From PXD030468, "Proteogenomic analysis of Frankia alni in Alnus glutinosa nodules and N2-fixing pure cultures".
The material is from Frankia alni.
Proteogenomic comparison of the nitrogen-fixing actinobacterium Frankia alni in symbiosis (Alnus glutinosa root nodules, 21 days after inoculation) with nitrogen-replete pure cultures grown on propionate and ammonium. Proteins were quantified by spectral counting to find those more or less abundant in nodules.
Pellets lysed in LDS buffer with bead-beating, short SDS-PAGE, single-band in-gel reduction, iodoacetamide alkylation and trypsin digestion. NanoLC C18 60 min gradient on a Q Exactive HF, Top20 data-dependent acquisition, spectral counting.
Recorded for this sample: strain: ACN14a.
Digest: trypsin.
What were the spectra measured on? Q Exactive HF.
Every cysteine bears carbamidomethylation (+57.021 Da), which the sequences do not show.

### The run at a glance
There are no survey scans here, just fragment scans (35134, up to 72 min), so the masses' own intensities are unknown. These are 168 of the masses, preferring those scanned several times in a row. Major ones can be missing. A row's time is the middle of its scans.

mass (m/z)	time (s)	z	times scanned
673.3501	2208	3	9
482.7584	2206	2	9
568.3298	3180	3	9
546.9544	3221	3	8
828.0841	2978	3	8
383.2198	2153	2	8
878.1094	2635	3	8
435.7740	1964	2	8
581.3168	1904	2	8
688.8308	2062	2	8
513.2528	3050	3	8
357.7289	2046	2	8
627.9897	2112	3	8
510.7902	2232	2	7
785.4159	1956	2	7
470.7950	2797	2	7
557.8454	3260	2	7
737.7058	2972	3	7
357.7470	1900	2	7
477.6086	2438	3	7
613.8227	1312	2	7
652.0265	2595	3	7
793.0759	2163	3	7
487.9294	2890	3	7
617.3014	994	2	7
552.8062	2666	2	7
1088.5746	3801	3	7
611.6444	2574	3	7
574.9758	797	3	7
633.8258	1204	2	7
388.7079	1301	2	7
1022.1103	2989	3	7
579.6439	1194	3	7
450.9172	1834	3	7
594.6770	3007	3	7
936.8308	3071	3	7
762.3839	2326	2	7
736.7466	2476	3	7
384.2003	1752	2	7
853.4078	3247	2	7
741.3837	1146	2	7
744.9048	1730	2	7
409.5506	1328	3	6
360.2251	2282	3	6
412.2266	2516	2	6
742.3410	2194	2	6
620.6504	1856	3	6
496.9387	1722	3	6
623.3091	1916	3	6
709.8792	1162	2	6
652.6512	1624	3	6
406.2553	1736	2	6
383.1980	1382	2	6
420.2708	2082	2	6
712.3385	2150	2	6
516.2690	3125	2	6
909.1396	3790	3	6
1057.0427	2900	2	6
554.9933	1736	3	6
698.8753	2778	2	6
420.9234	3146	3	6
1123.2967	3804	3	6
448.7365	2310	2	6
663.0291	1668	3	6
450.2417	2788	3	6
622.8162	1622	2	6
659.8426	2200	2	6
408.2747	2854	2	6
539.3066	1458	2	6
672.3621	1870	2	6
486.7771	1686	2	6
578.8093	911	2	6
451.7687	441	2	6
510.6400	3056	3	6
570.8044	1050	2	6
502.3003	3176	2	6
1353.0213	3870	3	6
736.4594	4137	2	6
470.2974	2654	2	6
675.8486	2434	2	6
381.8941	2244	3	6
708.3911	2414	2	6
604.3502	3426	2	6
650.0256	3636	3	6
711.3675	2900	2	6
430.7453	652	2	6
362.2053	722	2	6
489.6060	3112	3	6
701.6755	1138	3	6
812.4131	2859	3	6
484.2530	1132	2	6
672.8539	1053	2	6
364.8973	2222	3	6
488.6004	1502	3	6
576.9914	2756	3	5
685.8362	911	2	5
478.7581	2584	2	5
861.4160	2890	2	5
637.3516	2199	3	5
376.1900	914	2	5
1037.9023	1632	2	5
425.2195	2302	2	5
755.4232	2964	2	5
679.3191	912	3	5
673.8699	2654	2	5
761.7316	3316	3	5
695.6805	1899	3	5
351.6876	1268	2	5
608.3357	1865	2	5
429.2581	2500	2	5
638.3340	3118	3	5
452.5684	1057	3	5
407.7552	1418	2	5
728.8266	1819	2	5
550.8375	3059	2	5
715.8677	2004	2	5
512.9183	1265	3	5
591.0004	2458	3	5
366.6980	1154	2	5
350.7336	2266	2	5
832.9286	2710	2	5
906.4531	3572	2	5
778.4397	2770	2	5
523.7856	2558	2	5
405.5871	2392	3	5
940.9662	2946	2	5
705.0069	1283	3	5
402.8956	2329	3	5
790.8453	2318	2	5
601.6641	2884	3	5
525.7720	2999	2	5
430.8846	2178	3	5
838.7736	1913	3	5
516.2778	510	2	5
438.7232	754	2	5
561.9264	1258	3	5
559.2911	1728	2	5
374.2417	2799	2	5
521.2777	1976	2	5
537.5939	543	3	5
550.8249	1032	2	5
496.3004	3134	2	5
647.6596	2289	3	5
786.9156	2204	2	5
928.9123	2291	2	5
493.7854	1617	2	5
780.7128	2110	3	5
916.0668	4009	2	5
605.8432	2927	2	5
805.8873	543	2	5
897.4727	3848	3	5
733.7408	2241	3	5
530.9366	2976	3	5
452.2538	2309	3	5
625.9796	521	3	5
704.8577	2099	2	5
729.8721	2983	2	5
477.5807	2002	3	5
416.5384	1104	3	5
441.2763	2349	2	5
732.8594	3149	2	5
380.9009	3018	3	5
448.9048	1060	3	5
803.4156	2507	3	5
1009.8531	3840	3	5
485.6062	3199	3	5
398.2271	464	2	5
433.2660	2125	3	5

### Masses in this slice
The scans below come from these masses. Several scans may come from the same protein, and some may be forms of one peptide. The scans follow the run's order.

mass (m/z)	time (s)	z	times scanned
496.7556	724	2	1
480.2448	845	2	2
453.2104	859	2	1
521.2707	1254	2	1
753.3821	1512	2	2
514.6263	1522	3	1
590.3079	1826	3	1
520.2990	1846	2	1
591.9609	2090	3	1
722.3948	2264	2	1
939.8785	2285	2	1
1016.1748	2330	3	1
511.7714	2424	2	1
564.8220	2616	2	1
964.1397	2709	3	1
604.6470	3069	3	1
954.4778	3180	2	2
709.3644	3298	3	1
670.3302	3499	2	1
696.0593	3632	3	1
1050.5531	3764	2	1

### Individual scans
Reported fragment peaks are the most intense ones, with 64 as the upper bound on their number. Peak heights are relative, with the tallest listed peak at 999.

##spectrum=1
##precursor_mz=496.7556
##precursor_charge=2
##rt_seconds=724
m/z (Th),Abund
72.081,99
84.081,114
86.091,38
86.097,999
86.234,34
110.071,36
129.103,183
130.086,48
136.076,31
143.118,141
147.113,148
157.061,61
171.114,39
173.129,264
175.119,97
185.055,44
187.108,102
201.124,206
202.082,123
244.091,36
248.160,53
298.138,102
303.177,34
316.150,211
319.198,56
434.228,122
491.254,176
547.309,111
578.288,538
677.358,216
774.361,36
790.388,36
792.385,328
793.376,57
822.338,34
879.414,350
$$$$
Sequences that fit:
  ISDVSGSATR, probability 0.99
From: Uncharacterized protein (FRAAL6767, Q0RAZ8)
Peak labels:
y1+ +R: 175.119
y4+ +SAT: 434.228
y5+ +G: 491.254
y6+ +S: 578.288
y7+ +V: 677.358
y8+ +D: 792.385
y9+ +S: 879.414
b2+ +IS: 201.124
b3+ +D: 316.150
y8-H2O+: 774.361
b3-H2O+: 298.138
a2+: 173.129
internal VS: 187.108
V immonium: 72.081
L/I immonium: 86.097

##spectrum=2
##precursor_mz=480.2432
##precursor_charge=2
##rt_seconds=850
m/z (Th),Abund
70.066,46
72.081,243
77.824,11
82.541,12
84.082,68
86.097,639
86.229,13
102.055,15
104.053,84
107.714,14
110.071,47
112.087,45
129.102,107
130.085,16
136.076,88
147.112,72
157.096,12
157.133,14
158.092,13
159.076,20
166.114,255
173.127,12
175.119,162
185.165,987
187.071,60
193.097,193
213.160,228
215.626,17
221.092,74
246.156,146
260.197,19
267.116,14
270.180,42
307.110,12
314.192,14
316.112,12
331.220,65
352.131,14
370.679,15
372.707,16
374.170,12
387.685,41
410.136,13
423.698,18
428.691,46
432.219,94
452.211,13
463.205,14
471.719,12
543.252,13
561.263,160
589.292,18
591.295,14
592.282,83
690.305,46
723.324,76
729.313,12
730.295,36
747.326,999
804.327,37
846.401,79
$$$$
Sequences that fit:
  LVGEEGEAR, probability 0.99
From: Proline--tRNA ligase (proS, Q0RBM4)
Peak labels:
y1+ +R: 175.119
y2+ +A: 246.156
y4+ +GE: 432.219
y5+ +E: 561.263
y6+ +E: 690.305
y7+ +G: 747.326
y7++: 374.170
y8+ +V: 846.401
y8++: 423.698
b2+ +LV: 213.160
b3+ +G: 270.180
y1-NH3+: 158.092
y5-H2O+: 543.252
y7-H2O+: 729.313
y7-NH3+: 730.295
a2+: 185.165
internal VG-CO: 129.102
internal VG: 157.096
internal GE-CO: 159.076
internal GE: 187.071
internal GEE: 316.112
V immonium: 72.081
L/I immonium: 86.097
E immonium: 102.055
R-NH3 immonium: 112.087

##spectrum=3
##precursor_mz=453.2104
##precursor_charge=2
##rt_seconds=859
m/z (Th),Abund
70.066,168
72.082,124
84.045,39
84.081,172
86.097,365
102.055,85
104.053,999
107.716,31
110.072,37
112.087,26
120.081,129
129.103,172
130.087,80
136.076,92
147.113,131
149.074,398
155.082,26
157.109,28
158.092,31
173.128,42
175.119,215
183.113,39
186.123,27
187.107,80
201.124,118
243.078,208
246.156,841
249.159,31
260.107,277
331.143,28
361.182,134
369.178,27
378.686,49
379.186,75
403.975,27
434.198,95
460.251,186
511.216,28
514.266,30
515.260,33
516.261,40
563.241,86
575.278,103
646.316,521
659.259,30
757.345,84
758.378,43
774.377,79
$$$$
Sequences that fit:
  MQADVDAR, probability 0.99
From: Proline--tRNA ligase (proS, Q0RBM4)
Peak labels:
y1+ +R: 175.119
y2+ +A: 246.156
y3+ +D: 361.182
y4+ +V: 460.251
y5+ +D: 575.278
y6+ +A: 646.316
y7+ +Q: 774.377
b2+ +MQ: 260.107
b3+ +A: 331.143
y1-H2O+: 157.109
y1-NH3+: 158.092
y7-NH3+: 757.345
y7-H2O++: 378.686
b2-NH3+: 243.078
V immonium: 72.082
Q-NH3 immonium: 84.045
M immonium: 104.053
R-NH3 immonium: 112.087

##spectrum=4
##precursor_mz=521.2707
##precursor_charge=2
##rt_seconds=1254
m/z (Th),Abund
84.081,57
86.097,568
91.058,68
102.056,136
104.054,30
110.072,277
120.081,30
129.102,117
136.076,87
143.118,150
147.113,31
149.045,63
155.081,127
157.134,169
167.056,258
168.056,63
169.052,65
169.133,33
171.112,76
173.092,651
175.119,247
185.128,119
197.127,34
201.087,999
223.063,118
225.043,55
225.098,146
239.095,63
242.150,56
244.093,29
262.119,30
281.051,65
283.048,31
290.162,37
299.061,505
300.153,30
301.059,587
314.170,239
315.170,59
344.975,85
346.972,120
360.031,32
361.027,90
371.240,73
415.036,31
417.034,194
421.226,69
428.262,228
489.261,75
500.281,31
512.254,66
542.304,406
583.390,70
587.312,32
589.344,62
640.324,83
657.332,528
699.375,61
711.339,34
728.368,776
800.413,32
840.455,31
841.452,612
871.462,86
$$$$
Sequences that fit:
  AELADNGPVR, probability 0.99
From: Proline--tRNA ligase (proS, Q0RBM4)
Peak labels:
y1+ +R: 175.119
y3+ +PV: 371.240
y4+ +G: 428.262
y5+ +N: 542.304
y6+ +D: 657.332
y7+ +A: 728.368
y8+ +L: 841.452
y8++: 421.226
b2+ +AE: 201.087
b3+ +L: 314.170
y7-NH3+: 711.339
a2+: 173.092
internal GP: 155.081
internal LA-CO: 157.134
internal PV-CO: 169.133
internal LA: 185.128
internal PV: 197.127
internal LAD: 300.153
L/I immonium: 86.097
E immonium: 102.056

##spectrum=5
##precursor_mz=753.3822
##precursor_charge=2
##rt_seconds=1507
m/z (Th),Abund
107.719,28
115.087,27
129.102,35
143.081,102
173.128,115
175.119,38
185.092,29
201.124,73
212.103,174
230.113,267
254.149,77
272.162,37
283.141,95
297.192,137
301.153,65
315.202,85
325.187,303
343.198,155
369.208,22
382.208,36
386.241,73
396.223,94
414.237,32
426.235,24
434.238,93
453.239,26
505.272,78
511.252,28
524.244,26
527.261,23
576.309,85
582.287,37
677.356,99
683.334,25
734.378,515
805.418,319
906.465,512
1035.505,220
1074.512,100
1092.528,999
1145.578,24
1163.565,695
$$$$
Sequences that fit:
  AASIAGETAGTAASATR, probability 0.99
From: Uncharacterized protein (FRAAL6767, Q0RAZ8)
Peak labels:
y1+ +R: 175.119
y4+ +SAT: 434.238
y5+ +A: 505.272
y6+ +A: 576.309
y7+ +T: 677.356
y8+ +G: 734.378
y9+ +A: 805.418
y10+ +T: 906.465
y11+ +E: 1035.505
y12+ +G: 1092.528
y13+ +A: 1163.565
y13++: 582.287
b2+ +AA: 143.081
b3+ +S: 230.113
b4+ +I: 343.198
b5+ +A: 414.237
y12-H2O+: 1074.512
b3-H2O+: 212.103
b4-H2O+: 325.187
b5-H2O+: 396.223
b8-H2O+: 683.334
a2+: 115.087
a4+: 315.202
a5+: 386.241
internal SI-CO: 173.128
internal SI: 201.124
internal ASI-H2O: 254.149
internal ASI: 272.162
internal AGTA: 301.153

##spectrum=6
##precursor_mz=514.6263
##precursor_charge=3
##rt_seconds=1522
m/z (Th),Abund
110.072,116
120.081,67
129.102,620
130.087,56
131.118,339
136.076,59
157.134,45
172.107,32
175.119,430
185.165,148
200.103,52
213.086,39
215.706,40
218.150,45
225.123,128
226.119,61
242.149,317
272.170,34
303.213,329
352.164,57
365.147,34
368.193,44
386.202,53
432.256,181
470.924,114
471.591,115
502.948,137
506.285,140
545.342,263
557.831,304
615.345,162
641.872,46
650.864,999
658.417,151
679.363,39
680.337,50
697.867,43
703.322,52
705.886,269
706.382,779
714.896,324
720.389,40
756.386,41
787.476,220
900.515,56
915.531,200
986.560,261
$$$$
Sequences that fit:
  IQADKAQEILEKR, probability 0.99
From: Uncharacterized protein (FRAAL6767, Q0RAZ8)
Peak labels:
y1+ +R: 175.119
y2+ +K: 303.213
y3+ +E: 432.256
y4+ +L: 545.342
y5+ +I: 658.417
y6+ +E: 787.476
y7+ +Q: 915.531
y8+ +A: 986.560
y9++ +K: 557.831
y10++ +D: 615.345
y11++ +A: 650.864
y12++ +Q: 714.896
b2+ +IQ: 242.149
y12-H2O++: 705.886
y12-NH3++: 706.382
b2-NH3+: 225.123
internal QA-CO: 172.107
internal QA: 200.103
internal ADKA: 386.202

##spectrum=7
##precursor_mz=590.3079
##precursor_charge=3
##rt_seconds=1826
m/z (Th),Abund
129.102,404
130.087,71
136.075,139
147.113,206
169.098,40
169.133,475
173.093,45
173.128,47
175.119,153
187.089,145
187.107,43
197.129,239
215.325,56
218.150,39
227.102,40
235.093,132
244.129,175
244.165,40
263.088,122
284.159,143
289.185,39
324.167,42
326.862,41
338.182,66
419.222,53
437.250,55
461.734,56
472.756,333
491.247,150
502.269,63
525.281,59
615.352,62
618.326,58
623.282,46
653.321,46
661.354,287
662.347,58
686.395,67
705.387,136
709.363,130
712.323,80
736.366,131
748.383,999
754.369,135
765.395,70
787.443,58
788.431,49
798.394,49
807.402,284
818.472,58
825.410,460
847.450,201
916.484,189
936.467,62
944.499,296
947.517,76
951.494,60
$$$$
Sequences that fit:
  ISHVTDTAPVSGLSDAAK, probability 0.99
From: Uncharacterized protein (FRAAL6767, Q0RAZ8)
Peak labels:
y1+ +K: 147.113
y2+ +A: 218.150
y3+ +A: 289.185
y5+ +SD: 491.247
y7+ +GL: 661.354
y8+ +S: 748.383
y9+ +V: 847.450
y10+ +P: 944.499
y10++: 472.756
b3+ +ISH: 338.182
b4+ +V: 437.250
b6+ +TD: 653.321
b7+ +T: 754.369
b8+ +A: 825.410
b9++ +P: 461.734
y1-H2O+: 129.102
y1-NH3+: 130.087
b7-H2O+: 736.366
b8-H2O+: 807.402
b10-H2O++: 502.269
a2+: 173.128
internal AP: 169.098
internal PV-CO: 169.133
internal TA: 173.093
internal VS: 187.107
internal PV: 197.129
internal VSG: 244.129
internal PVS: 284.159
internal SHV: 324.167

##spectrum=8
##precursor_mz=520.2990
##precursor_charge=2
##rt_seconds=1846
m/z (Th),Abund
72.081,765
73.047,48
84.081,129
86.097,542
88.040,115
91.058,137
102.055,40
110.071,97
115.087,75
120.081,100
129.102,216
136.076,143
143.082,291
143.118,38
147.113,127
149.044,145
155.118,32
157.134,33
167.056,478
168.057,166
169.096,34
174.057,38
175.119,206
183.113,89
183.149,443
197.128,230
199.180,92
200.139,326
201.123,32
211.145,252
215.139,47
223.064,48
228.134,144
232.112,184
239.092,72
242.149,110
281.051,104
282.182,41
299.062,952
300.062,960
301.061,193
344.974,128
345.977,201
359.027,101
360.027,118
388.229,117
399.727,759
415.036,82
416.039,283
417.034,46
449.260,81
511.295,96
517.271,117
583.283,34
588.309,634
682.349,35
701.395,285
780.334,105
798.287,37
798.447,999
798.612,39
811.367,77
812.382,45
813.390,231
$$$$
Sequences that fit:
  AAVPLAEAAAR, probability 0.99
From: Proline--tRNA ligase (proS, Q0RBM4)
Peak labels:
y1+ +R: 175.119
y4+ +AAA: 388.229
y5+ +E: 517.271
y6+ +A: 588.309
y7+ +L: 701.395
y8+ +P: 798.447
y8++: 399.727
y9++ +V: 449.260
b2+ +AA: 143.082
b3+ +V: 242.149
a2+: 115.087
parent-H2O++: 511.295
internal PLA: 282.182
V immonium: 72.081
L/I immonium: 86.097
E immonium: 102.055

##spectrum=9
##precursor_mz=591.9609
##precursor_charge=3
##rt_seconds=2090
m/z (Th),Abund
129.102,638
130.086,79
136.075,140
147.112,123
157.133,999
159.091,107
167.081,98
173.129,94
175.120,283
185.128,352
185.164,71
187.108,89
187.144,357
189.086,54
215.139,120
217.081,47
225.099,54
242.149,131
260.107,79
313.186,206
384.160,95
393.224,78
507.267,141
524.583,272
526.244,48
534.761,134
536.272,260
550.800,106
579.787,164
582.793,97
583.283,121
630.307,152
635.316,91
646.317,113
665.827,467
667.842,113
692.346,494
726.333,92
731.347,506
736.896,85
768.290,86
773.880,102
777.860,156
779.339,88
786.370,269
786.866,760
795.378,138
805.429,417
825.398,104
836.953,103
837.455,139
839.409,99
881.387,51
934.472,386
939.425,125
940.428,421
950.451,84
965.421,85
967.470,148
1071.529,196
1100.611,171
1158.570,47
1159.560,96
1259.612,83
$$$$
Sequences that fit:
  ALQMATSHELGQNFAR, probability 0.99
From: Proline--tRNA ligase (proS, Q0RBM4)
Peak labels:
y1+ +R: 175.120
y3+ +FA: 393.224
y4+ +N: 507.267
y6+ +GQ: 692.346
y7+ +L: 805.429
y8+ +E: 934.472
y9+ +H: 1071.529
y9++: 536.272
y10+ +S: 1158.570
y10++: 579.787
y11+ +T: 1259.612
y11++: 630.307
y12++ +A: 665.827
y13++ +M: 731.347
y14++ +Q: 795.378
b2+ +AL: 185.128
b3+ +Q: 313.186
y14-H2O++: 786.370
y14-NH3++: 786.866
a2+: 157.133
internal TS: 189.086
internal SH: 225.099
internal LQ: 242.149
internal QM: 260.107

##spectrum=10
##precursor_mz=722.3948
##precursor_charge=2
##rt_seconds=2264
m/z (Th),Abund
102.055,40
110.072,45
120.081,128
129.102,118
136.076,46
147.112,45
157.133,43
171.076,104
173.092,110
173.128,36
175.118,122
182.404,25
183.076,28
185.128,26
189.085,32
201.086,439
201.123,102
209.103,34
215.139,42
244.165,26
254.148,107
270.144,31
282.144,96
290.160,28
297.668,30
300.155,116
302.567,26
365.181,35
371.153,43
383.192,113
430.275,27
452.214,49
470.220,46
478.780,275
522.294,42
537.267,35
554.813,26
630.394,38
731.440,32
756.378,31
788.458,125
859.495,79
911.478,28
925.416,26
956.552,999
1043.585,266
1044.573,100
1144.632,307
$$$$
Sequences that fit:
  EAVTSPAGTTVAALR, probability 0.99
From: Pyrroline-5-carboxylate reductase (proC, Q0RS26)
Peak labels:
y1+ +R: 175.118
y4+ +AAL: 430.275
y6+ +TV: 630.394
y7+ +T: 731.440
y8+ +G: 788.458
y9+ +A: 859.495
y10+ +P: 956.552
y10++: 478.780
y11+ +S: 1043.585
y11++: 522.294
y12+ +T: 1144.632
b2+ +EA: 201.086
b3+ +V: 300.155
b2-H2O+: 183.076
b3-H2O+: 282.144
b4-H2O+: 383.192
b5-H2O+: 470.220
a1+: 102.055
a2+: 173.092
internal AL-CO: 157.133
internal TS-H2O: 171.076
internal VT-CO: 173.128
internal AL: 185.128
internal TS: 189.085
internal VT: 201.123

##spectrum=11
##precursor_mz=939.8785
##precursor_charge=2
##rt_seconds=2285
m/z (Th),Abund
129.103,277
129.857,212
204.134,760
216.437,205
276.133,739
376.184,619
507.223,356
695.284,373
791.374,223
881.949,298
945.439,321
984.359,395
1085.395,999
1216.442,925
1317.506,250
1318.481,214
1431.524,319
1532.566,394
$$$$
Sequences that fit:
  FAGATNTMTCEGMMGDGK, probability 0.99
From: Proline--tRNA ligase (proS, Q0RBM4)
Peak labels:
y2+ +GK: 204.134
y4+ +GD: 376.184
y5+ +M: 507.223
y7+ +GM: 695.284
y9+ +CE: 984.359
y10+ +T: 1085.395
y11+ +M: 1216.442
y12+ +T: 1317.506
y13+ +N: 1431.524
y14+ +T: 1532.566
b3+ +FAG: 276.133
y1-H2O+: 129.103

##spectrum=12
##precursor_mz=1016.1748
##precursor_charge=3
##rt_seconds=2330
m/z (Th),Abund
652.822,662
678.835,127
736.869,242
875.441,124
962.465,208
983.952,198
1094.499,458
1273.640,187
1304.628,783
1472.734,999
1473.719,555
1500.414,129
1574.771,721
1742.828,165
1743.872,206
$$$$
Sequences that fit:
  RYLAQQDSPTITAEPAPIGSTTGSAAATDR, probability 0.60
From: Uncharacterized protein (FRAAL6767, Q0RAZ8), if the peptide is right
Peak labels:
y12+: 1094.499
y14+ +PI: 1304.628
y14++: 652.822
y16+ +PA: 1472.734
y16++: 736.869
b7+: 875.441
b8+ +S: 962.465
b11+ +PTI: 1273.640
b14+ +TAE: 1574.771
b12-H2O++: 678.835

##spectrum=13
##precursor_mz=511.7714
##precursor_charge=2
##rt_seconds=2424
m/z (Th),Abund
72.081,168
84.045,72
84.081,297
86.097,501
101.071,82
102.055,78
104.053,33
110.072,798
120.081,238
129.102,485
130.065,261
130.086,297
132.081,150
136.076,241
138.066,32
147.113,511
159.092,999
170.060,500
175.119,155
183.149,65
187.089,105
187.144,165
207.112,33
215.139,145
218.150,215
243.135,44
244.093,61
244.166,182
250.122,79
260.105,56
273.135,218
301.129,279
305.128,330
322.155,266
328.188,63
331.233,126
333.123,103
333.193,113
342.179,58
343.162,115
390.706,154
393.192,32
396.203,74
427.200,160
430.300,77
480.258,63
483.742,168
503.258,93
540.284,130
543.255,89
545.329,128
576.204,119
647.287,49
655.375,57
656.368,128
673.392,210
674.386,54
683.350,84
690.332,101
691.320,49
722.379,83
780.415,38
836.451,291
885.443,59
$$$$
Sequences that fit:
  WYQDVLAK, probability 0.99
From: Proline--tRNA ligase (proS, Q0RBM4)
Peak labels:
y1+ +K: 147.113
y2+ +A: 218.150
y3+ +L: 331.233
y4+ +V: 430.300
y5+ +D: 545.329
y6+ +Q: 673.392
y7+ +Y: 836.451
y1-H2O+: 129.102
y1-NH3+: 130.086
y6-H2O+: 655.375
y6-NH3+: 656.368
b4-NH3+: 576.204
a2+: 322.155
parent-NH3++: 503.258
internal QD: 244.093
internal DVL: 328.188
internal QDV: 343.162
V immonium: 72.081
Q-NH3 immonium: 84.045
K-NH3 immonium: 84.081
L/I immonium: 86.097
Q immonium: 101.071
Y immonium: 136.076
W immonium: 159.092

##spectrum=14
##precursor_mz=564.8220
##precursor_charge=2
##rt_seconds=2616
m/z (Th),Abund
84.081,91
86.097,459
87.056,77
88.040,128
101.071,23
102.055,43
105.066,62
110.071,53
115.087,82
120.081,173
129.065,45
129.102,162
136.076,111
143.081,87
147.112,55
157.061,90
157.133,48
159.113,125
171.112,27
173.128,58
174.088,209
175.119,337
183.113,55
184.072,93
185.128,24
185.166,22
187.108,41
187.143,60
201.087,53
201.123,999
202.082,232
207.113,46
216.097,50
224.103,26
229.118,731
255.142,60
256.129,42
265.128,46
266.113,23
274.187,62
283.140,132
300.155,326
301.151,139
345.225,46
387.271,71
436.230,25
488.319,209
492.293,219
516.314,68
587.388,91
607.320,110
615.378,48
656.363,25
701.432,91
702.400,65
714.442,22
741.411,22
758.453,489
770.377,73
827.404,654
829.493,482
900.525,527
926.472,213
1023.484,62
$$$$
Sequences that fit:
  DLAAGNVTLVR, probability 0.99
From: Proline--tRNA ligase (proS, Q0RBM4)
Peak labels:
y1+ +R: 175.119
y2+ +V: 274.187
y3+ +L: 387.271
y4+ +T: 488.319
y5+ +V: 587.388
y6+ +N: 701.432
y7+ +G: 758.453
y8+ +A: 829.493
y9+ +A: 900.525
b2+ +DL: 229.118
b3+ +A: 300.155
a1+: 88.040
a2+: 201.123
internal AG-CO: 101.071
internal AA-CO: 115.087
internal AG: 129.065
internal AA: 143.081
internal LA-CO: 157.133
internal LA: 185.128
L/I immonium: 86.097
N immonium: 87.056

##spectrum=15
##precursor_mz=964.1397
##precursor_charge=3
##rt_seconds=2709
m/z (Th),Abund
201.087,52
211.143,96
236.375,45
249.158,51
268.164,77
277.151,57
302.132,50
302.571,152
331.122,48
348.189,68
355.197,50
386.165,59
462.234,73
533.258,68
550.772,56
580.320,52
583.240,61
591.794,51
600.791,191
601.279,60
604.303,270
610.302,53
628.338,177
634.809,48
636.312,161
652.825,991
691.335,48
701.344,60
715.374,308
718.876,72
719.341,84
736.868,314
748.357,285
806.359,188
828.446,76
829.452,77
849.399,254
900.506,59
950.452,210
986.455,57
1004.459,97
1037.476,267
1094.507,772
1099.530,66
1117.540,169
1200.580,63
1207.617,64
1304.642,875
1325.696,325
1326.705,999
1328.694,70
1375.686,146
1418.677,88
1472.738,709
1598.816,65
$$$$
Sequences that fit:
  YLAQQDSPTITAEPAPIGSTTGSAAATDR, probability 0.99
From: Uncharacterized protein (FRAAL6767, Q0RAZ8)
Peak labels:
y4+: 462.234
y5+ +A: 533.258
y7+ +SA: 691.335
y8+ +G: 748.357
y9+ +T: 849.399
y10+ +T: 950.452
y11+ +S: 1037.476
y12+ +G: 1094.507
y14+ +PI: 1304.642
y14++: 652.825
y15+ +A: 1375.686
y16+ +P: 1472.738
y16++: 736.868
b2+ +YL: 277.151
b3+ +A: 348.189
b5+ +QQ: 604.303
b6+ +D: 719.341
b7+ +S: 806.359
b9+ +PT: 1004.459
b10+ +I: 1117.540
b13+ +TAE: 1418.677
b9-H2O+: 986.455
b10-H2O+: 1099.530
b11-H2O+: 1200.580
a2+: 249.158
internal AE: 201.087
internal PI: 211.143
internal PIG: 268.164
internal TAE: 302.132
internal QDS: 331.122
internal PIGS: 355.197
Probable second peptide in the scan: AADAGSQPSELAISPADVAR (2+), giving b5+ 386.165, y6+ 628.338, y7+ 715.374, y13+ 1325.696

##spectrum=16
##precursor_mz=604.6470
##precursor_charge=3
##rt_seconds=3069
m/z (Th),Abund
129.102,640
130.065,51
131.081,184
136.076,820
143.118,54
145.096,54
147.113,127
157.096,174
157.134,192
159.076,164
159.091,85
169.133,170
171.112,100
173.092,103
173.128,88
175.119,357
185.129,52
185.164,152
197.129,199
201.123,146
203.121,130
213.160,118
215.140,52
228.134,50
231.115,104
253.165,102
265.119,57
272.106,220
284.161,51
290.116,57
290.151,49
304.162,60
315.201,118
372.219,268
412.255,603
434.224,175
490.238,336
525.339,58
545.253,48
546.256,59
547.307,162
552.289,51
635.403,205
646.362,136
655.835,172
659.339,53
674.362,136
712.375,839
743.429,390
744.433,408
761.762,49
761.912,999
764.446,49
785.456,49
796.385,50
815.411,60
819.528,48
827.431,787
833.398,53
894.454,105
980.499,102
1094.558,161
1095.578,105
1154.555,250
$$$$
Sequences that fit:
  GTMVIRPYGYAIWER, probability 0.99
From: Proline--tRNA ligase (proS, Q0RBM4)
Peak labels:
y1+ +R: 175.119
y2+ +E: 304.162
y3+ +W: 490.238
y5+ +AI: 674.362
y7+ +GY: 894.454
y9+ +PY: 1154.555
y10++ +R: 655.835
y11++ +I: 712.375
y12++ +V: 761.912
y13++ +M: 827.431
b2+ +GT: 159.076
b3+ +M: 290.116
b3-H2O+: 272.106
a2+: 131.081
internal AI-CO: 157.134
internal AI: 185.129
internal VI-CO: 185.164
internal MV-CO: 203.121
internal VI: 213.160
internal MV: 231.115
Y immonium: 136.076
W immonium: 159.091
Probable second peptide in the scan: IHFM(+15.99)LSSYAPVISAEK (3+), giving y1+ 147.113, y4+ 434.224, b4+ 545.253, y5+ 547.307, y7+ 743.429

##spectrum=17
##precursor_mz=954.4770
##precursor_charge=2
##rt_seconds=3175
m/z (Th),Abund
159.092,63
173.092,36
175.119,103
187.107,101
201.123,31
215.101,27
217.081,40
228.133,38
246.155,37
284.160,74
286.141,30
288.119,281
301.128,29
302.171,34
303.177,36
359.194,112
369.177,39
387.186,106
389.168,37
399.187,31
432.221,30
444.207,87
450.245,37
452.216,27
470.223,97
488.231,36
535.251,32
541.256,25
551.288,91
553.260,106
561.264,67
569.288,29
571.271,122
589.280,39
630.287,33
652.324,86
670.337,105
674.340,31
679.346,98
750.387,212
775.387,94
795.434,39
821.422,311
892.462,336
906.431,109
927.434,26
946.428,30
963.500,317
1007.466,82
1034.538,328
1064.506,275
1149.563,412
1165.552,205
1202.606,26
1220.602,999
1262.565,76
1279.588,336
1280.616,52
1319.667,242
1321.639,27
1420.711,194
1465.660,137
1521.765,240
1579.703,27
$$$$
Sequences that fit:
  TADVTTVADAAAAAQTGFAR, probability 0.99
From: Proline--tRNA ligase (proS, Q0RBM4)
Peak labels:
y1+ +R: 175.119
y2+ +A: 246.155
y4+ +GF: 450.245
y5+ +T: 551.288
y6+ +Q: 679.346
y7+ +A: 750.387
y8+ +A: 821.422
y9+ +A: 892.462
y10+ +A: 963.500
y11+ +A: 1034.538
y12+ +D: 1149.563
y13+ +A: 1220.602
y14+ +V: 1319.667
y15+ +T: 1420.711
y16+ +T: 1521.765
b2+ +TA: 173.092
b3+ +D: 288.119
b4+ +V: 387.186
b5+ +T: 488.231
b6+ +T: 589.280
y13-H2O+: 1202.606
b4-H2O+: 369.177
b5-H2O+: 470.223
b6-H2O+: 571.271
b7-H2O+: 670.337
b10-H2O+: 927.434
a4+: 359.194
internal DV-CO: 187.107
internal VT: 201.123
internal DV: 215.101
internal VTT-H2O: 284.160
internal ADV: 286.141
internal VTT: 302.171

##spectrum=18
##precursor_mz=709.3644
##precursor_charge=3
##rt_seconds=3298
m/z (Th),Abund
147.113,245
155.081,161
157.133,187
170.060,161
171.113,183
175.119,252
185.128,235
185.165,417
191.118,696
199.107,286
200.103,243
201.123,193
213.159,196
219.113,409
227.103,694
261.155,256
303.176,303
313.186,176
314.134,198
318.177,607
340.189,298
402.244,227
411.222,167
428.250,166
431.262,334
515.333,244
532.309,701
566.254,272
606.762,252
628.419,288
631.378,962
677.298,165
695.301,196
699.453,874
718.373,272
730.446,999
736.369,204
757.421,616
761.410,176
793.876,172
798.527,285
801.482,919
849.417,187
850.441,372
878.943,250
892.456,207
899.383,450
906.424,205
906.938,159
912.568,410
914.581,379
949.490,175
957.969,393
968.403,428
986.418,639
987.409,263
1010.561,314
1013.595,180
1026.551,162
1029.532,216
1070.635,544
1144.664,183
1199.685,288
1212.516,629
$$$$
Sequences that fit:
  EAEHVEGFSPELAVVTIGGGK, probability 0.99
From: Proline--tRNA ligase (proS, Q0RBM4)
Peak labels:
y1+ +K: 147.113
y3+ +GG: 261.155
y4+ +G: 318.177
y5+ +I: 431.262
y6+ +T: 532.309
y7+ +V: 631.378
y8+ +V: 730.446
y9+ +A: 801.482
b5+: 566.254
b6+ +E: 695.301
b8+ +GF: 899.383
b9+ +S: 986.418
b11+ +PE: 1212.516
b11++: 606.762
b9-H2O+: 968.403
internal SPE: 314.134
internal PEL: 340.189
internal PELA: 411.222

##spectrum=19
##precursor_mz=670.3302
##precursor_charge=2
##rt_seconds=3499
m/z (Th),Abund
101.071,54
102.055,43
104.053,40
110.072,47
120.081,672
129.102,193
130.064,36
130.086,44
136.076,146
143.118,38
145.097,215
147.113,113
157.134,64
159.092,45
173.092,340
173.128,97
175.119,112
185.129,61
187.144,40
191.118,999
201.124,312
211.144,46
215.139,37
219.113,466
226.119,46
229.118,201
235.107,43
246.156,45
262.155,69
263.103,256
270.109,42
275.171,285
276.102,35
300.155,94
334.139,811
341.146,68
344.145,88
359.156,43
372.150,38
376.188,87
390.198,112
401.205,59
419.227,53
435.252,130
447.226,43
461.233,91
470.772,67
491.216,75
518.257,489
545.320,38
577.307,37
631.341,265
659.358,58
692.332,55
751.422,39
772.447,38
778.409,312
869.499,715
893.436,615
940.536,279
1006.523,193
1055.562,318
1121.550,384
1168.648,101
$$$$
Sequences that fit:
  AFDIDFLGADGAK, probability 0.99
From: Proline--tRNA ligase (proS, Q0RBM4)
Peak labels:
y1+ +K: 147.113
y3+ +GA: 275.171
y4+ +D: 390.198
y5+ +A: 461.233
y6+ +G: 518.257
y7+ +L: 631.341
y8+ +F: 778.409
y9+ +D: 893.436
y10+ +I: 1006.523
y11+ +D: 1121.550
b2+ +AF: 219.113
b3+ +D: 334.139
b4+ +I: 447.226
y1-H2O+: 129.102
y1-NH3+: 130.086
y2-NH3+: 201.124
a2+: 191.118
a4+: 419.227
internal DI: 229.118
internal FD-CO: 235.107
internal FD: 263.103
internal DID: 344.145
internal FDI: 376.188
internal FDID: 491.216
F immonium: 120.081
Probable second peptide in the scan: TALDAPLNWIAR (2+), giving b2+ 173.092, y1+ 175.119, y2+ 246.156, b4+ 401.205, y4+ 545.320, y5+ 659.358, y6+ 772.447, y7+ 869.499, y8+ 940.536, y9+ 1055.562, y10+ 1168.648

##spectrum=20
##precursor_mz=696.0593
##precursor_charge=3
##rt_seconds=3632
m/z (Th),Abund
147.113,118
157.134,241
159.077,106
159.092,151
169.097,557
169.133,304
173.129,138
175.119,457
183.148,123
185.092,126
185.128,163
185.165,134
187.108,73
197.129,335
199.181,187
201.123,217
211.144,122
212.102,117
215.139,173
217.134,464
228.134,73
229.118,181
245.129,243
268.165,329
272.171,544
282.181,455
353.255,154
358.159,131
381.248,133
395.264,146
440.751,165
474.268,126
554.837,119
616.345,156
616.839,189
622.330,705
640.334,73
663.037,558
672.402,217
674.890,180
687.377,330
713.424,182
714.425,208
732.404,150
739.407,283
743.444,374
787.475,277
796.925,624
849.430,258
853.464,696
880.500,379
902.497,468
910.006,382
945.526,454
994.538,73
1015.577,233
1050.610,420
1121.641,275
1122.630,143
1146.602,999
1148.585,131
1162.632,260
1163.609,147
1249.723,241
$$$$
Sequences that fit:
  VPALLDEVQAGLHAEALALR, probability 0.99
From: Proline--tRNA ligase (proS, Q0RBM4)
Peak labels:
y1+ +R: 175.119
y6+: 672.402
y7+ +A: 743.444
y8+ +H: 880.500
y8++: 440.751
y10+ +GL: 1050.610
y11+ +A: 1121.641
y13++ +VQ: 674.890
y14++ +E: 739.407
y15++ +D: 796.925
y16++ +L: 853.464
y17++ +L: 910.006
y18++ +A: 945.526
y19+++ +P: 663.037
b2+ +VP: 197.129
b3+ +A: 268.165
b4+ +L: 381.248
y12-H2O++: 616.345
y12-NH3++: 616.839
a2+: 169.133
a4+: 353.255
internal PAL: 282.181
internal LDE: 358.159
internal PALL: 395.264

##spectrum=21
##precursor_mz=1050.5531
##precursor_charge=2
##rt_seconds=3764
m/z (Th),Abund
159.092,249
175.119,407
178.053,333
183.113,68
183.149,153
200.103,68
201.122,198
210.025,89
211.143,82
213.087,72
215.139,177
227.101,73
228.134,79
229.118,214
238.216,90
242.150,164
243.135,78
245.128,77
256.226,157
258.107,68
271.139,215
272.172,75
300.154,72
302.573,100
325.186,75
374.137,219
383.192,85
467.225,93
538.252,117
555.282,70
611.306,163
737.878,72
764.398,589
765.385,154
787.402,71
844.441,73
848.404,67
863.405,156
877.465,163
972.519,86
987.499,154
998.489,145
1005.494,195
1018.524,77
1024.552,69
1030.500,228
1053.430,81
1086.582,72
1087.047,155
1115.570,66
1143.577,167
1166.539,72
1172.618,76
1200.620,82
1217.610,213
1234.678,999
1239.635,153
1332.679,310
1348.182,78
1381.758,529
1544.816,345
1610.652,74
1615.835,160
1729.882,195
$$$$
Sequences that fit:
  AAGAVNAYFPLFIPESYLR with an M+1 precursor, probability 0.99
From: Proline--tRNA ligase (proS, Q0RBM4)
Peak labels:
y1+ +R: 175.119
y6+: 764.398
y7+ +I: 877.465
y8+ +F: 1024.552
y10+ +PL: 1234.678
y11+ +F: 1381.758
y12+ +Y: 1544.816
y13+ +A: 1615.835
y14+ +N: 1729.882
b3+ +AAG: 200.103
b4+ +A: 271.139
b7+ +VNA: 555.282
b6-NH3+: 467.225
b7-NH3+: 538.252
b9-NH3+: 848.404
internal GAV: 228.134

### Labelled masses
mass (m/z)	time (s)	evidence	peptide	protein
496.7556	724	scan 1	ISDVSGSATR	Uncharacterized protein (Q0RAZ8)
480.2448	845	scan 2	LVGEEGEAR	proS
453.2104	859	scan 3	MQADVDAR	proS
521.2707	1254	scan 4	AELADNGPVR	proS
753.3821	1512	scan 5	AASIAGETAGTAASATR	Uncharacterized protein (Q0RAZ8)
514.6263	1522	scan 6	IQADKAQEILEKR	Uncharacterized protein (Q0RAZ8)
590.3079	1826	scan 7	ISHVTDTAPVSGLSDAAK	Uncharacterized protein (Q0RAZ8)
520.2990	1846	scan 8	AAVPLAEAAAR	proS
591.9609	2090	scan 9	ALQMATSHELGQNFAR	proS
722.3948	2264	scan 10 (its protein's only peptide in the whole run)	EAVTSPAGTTVAALR	proC (rests on one peptide)
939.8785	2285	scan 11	FAGATNTMTCEGMMGDGK	proS
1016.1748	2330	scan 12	RYLAQQDSPTITAEPAPIGSTTGSAAATDR (uncertain)	Uncharacterized protein (Q0RAZ8), if the peptide is right
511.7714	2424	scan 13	WYQDVLAK	proS
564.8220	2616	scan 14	DLAAGNVTLVR	proS
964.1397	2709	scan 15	YLAQQDSPTITAEPAPIGSTTGSAAATDR	Uncharacterized protein (Q0RAZ8)
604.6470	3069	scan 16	GTMVIRPYGYAIWER	proS
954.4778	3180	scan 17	TADVTTVADAAAAAQTGFAR	proS
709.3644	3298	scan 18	EAEHVEGFSPELAVVTIGGGK	proS
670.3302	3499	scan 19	AFDIDFLGADGAK	proS
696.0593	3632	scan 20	VPALLDEVQAGLHAEALALR	proS
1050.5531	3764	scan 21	AAGAVNAYFPLFIPESYLR with an M+1 precursor	proS

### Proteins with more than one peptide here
- Scans 1, 5, 6, 7 and 15: 5 peptides of Uncharacterized protein (FRAAL6767, Q0RAZ8). These scans cover residues 9-26, 39-55, 65-74, 140-152 and 190-218 of its 253 residues. Scan 12 may belong here too.
- Scans 2, 3, 4, 8, 9, 11, 13, 14, 16, 17, 18, 19, 20 and 21: 14 peptides of Proline--tRNA ligase (proS, Q0RBM4). These scans cover residues 14-54, 57-75, 77-97, 203-249, 349-359, 366-396, 400-419 and 424-432 of its 468 residues.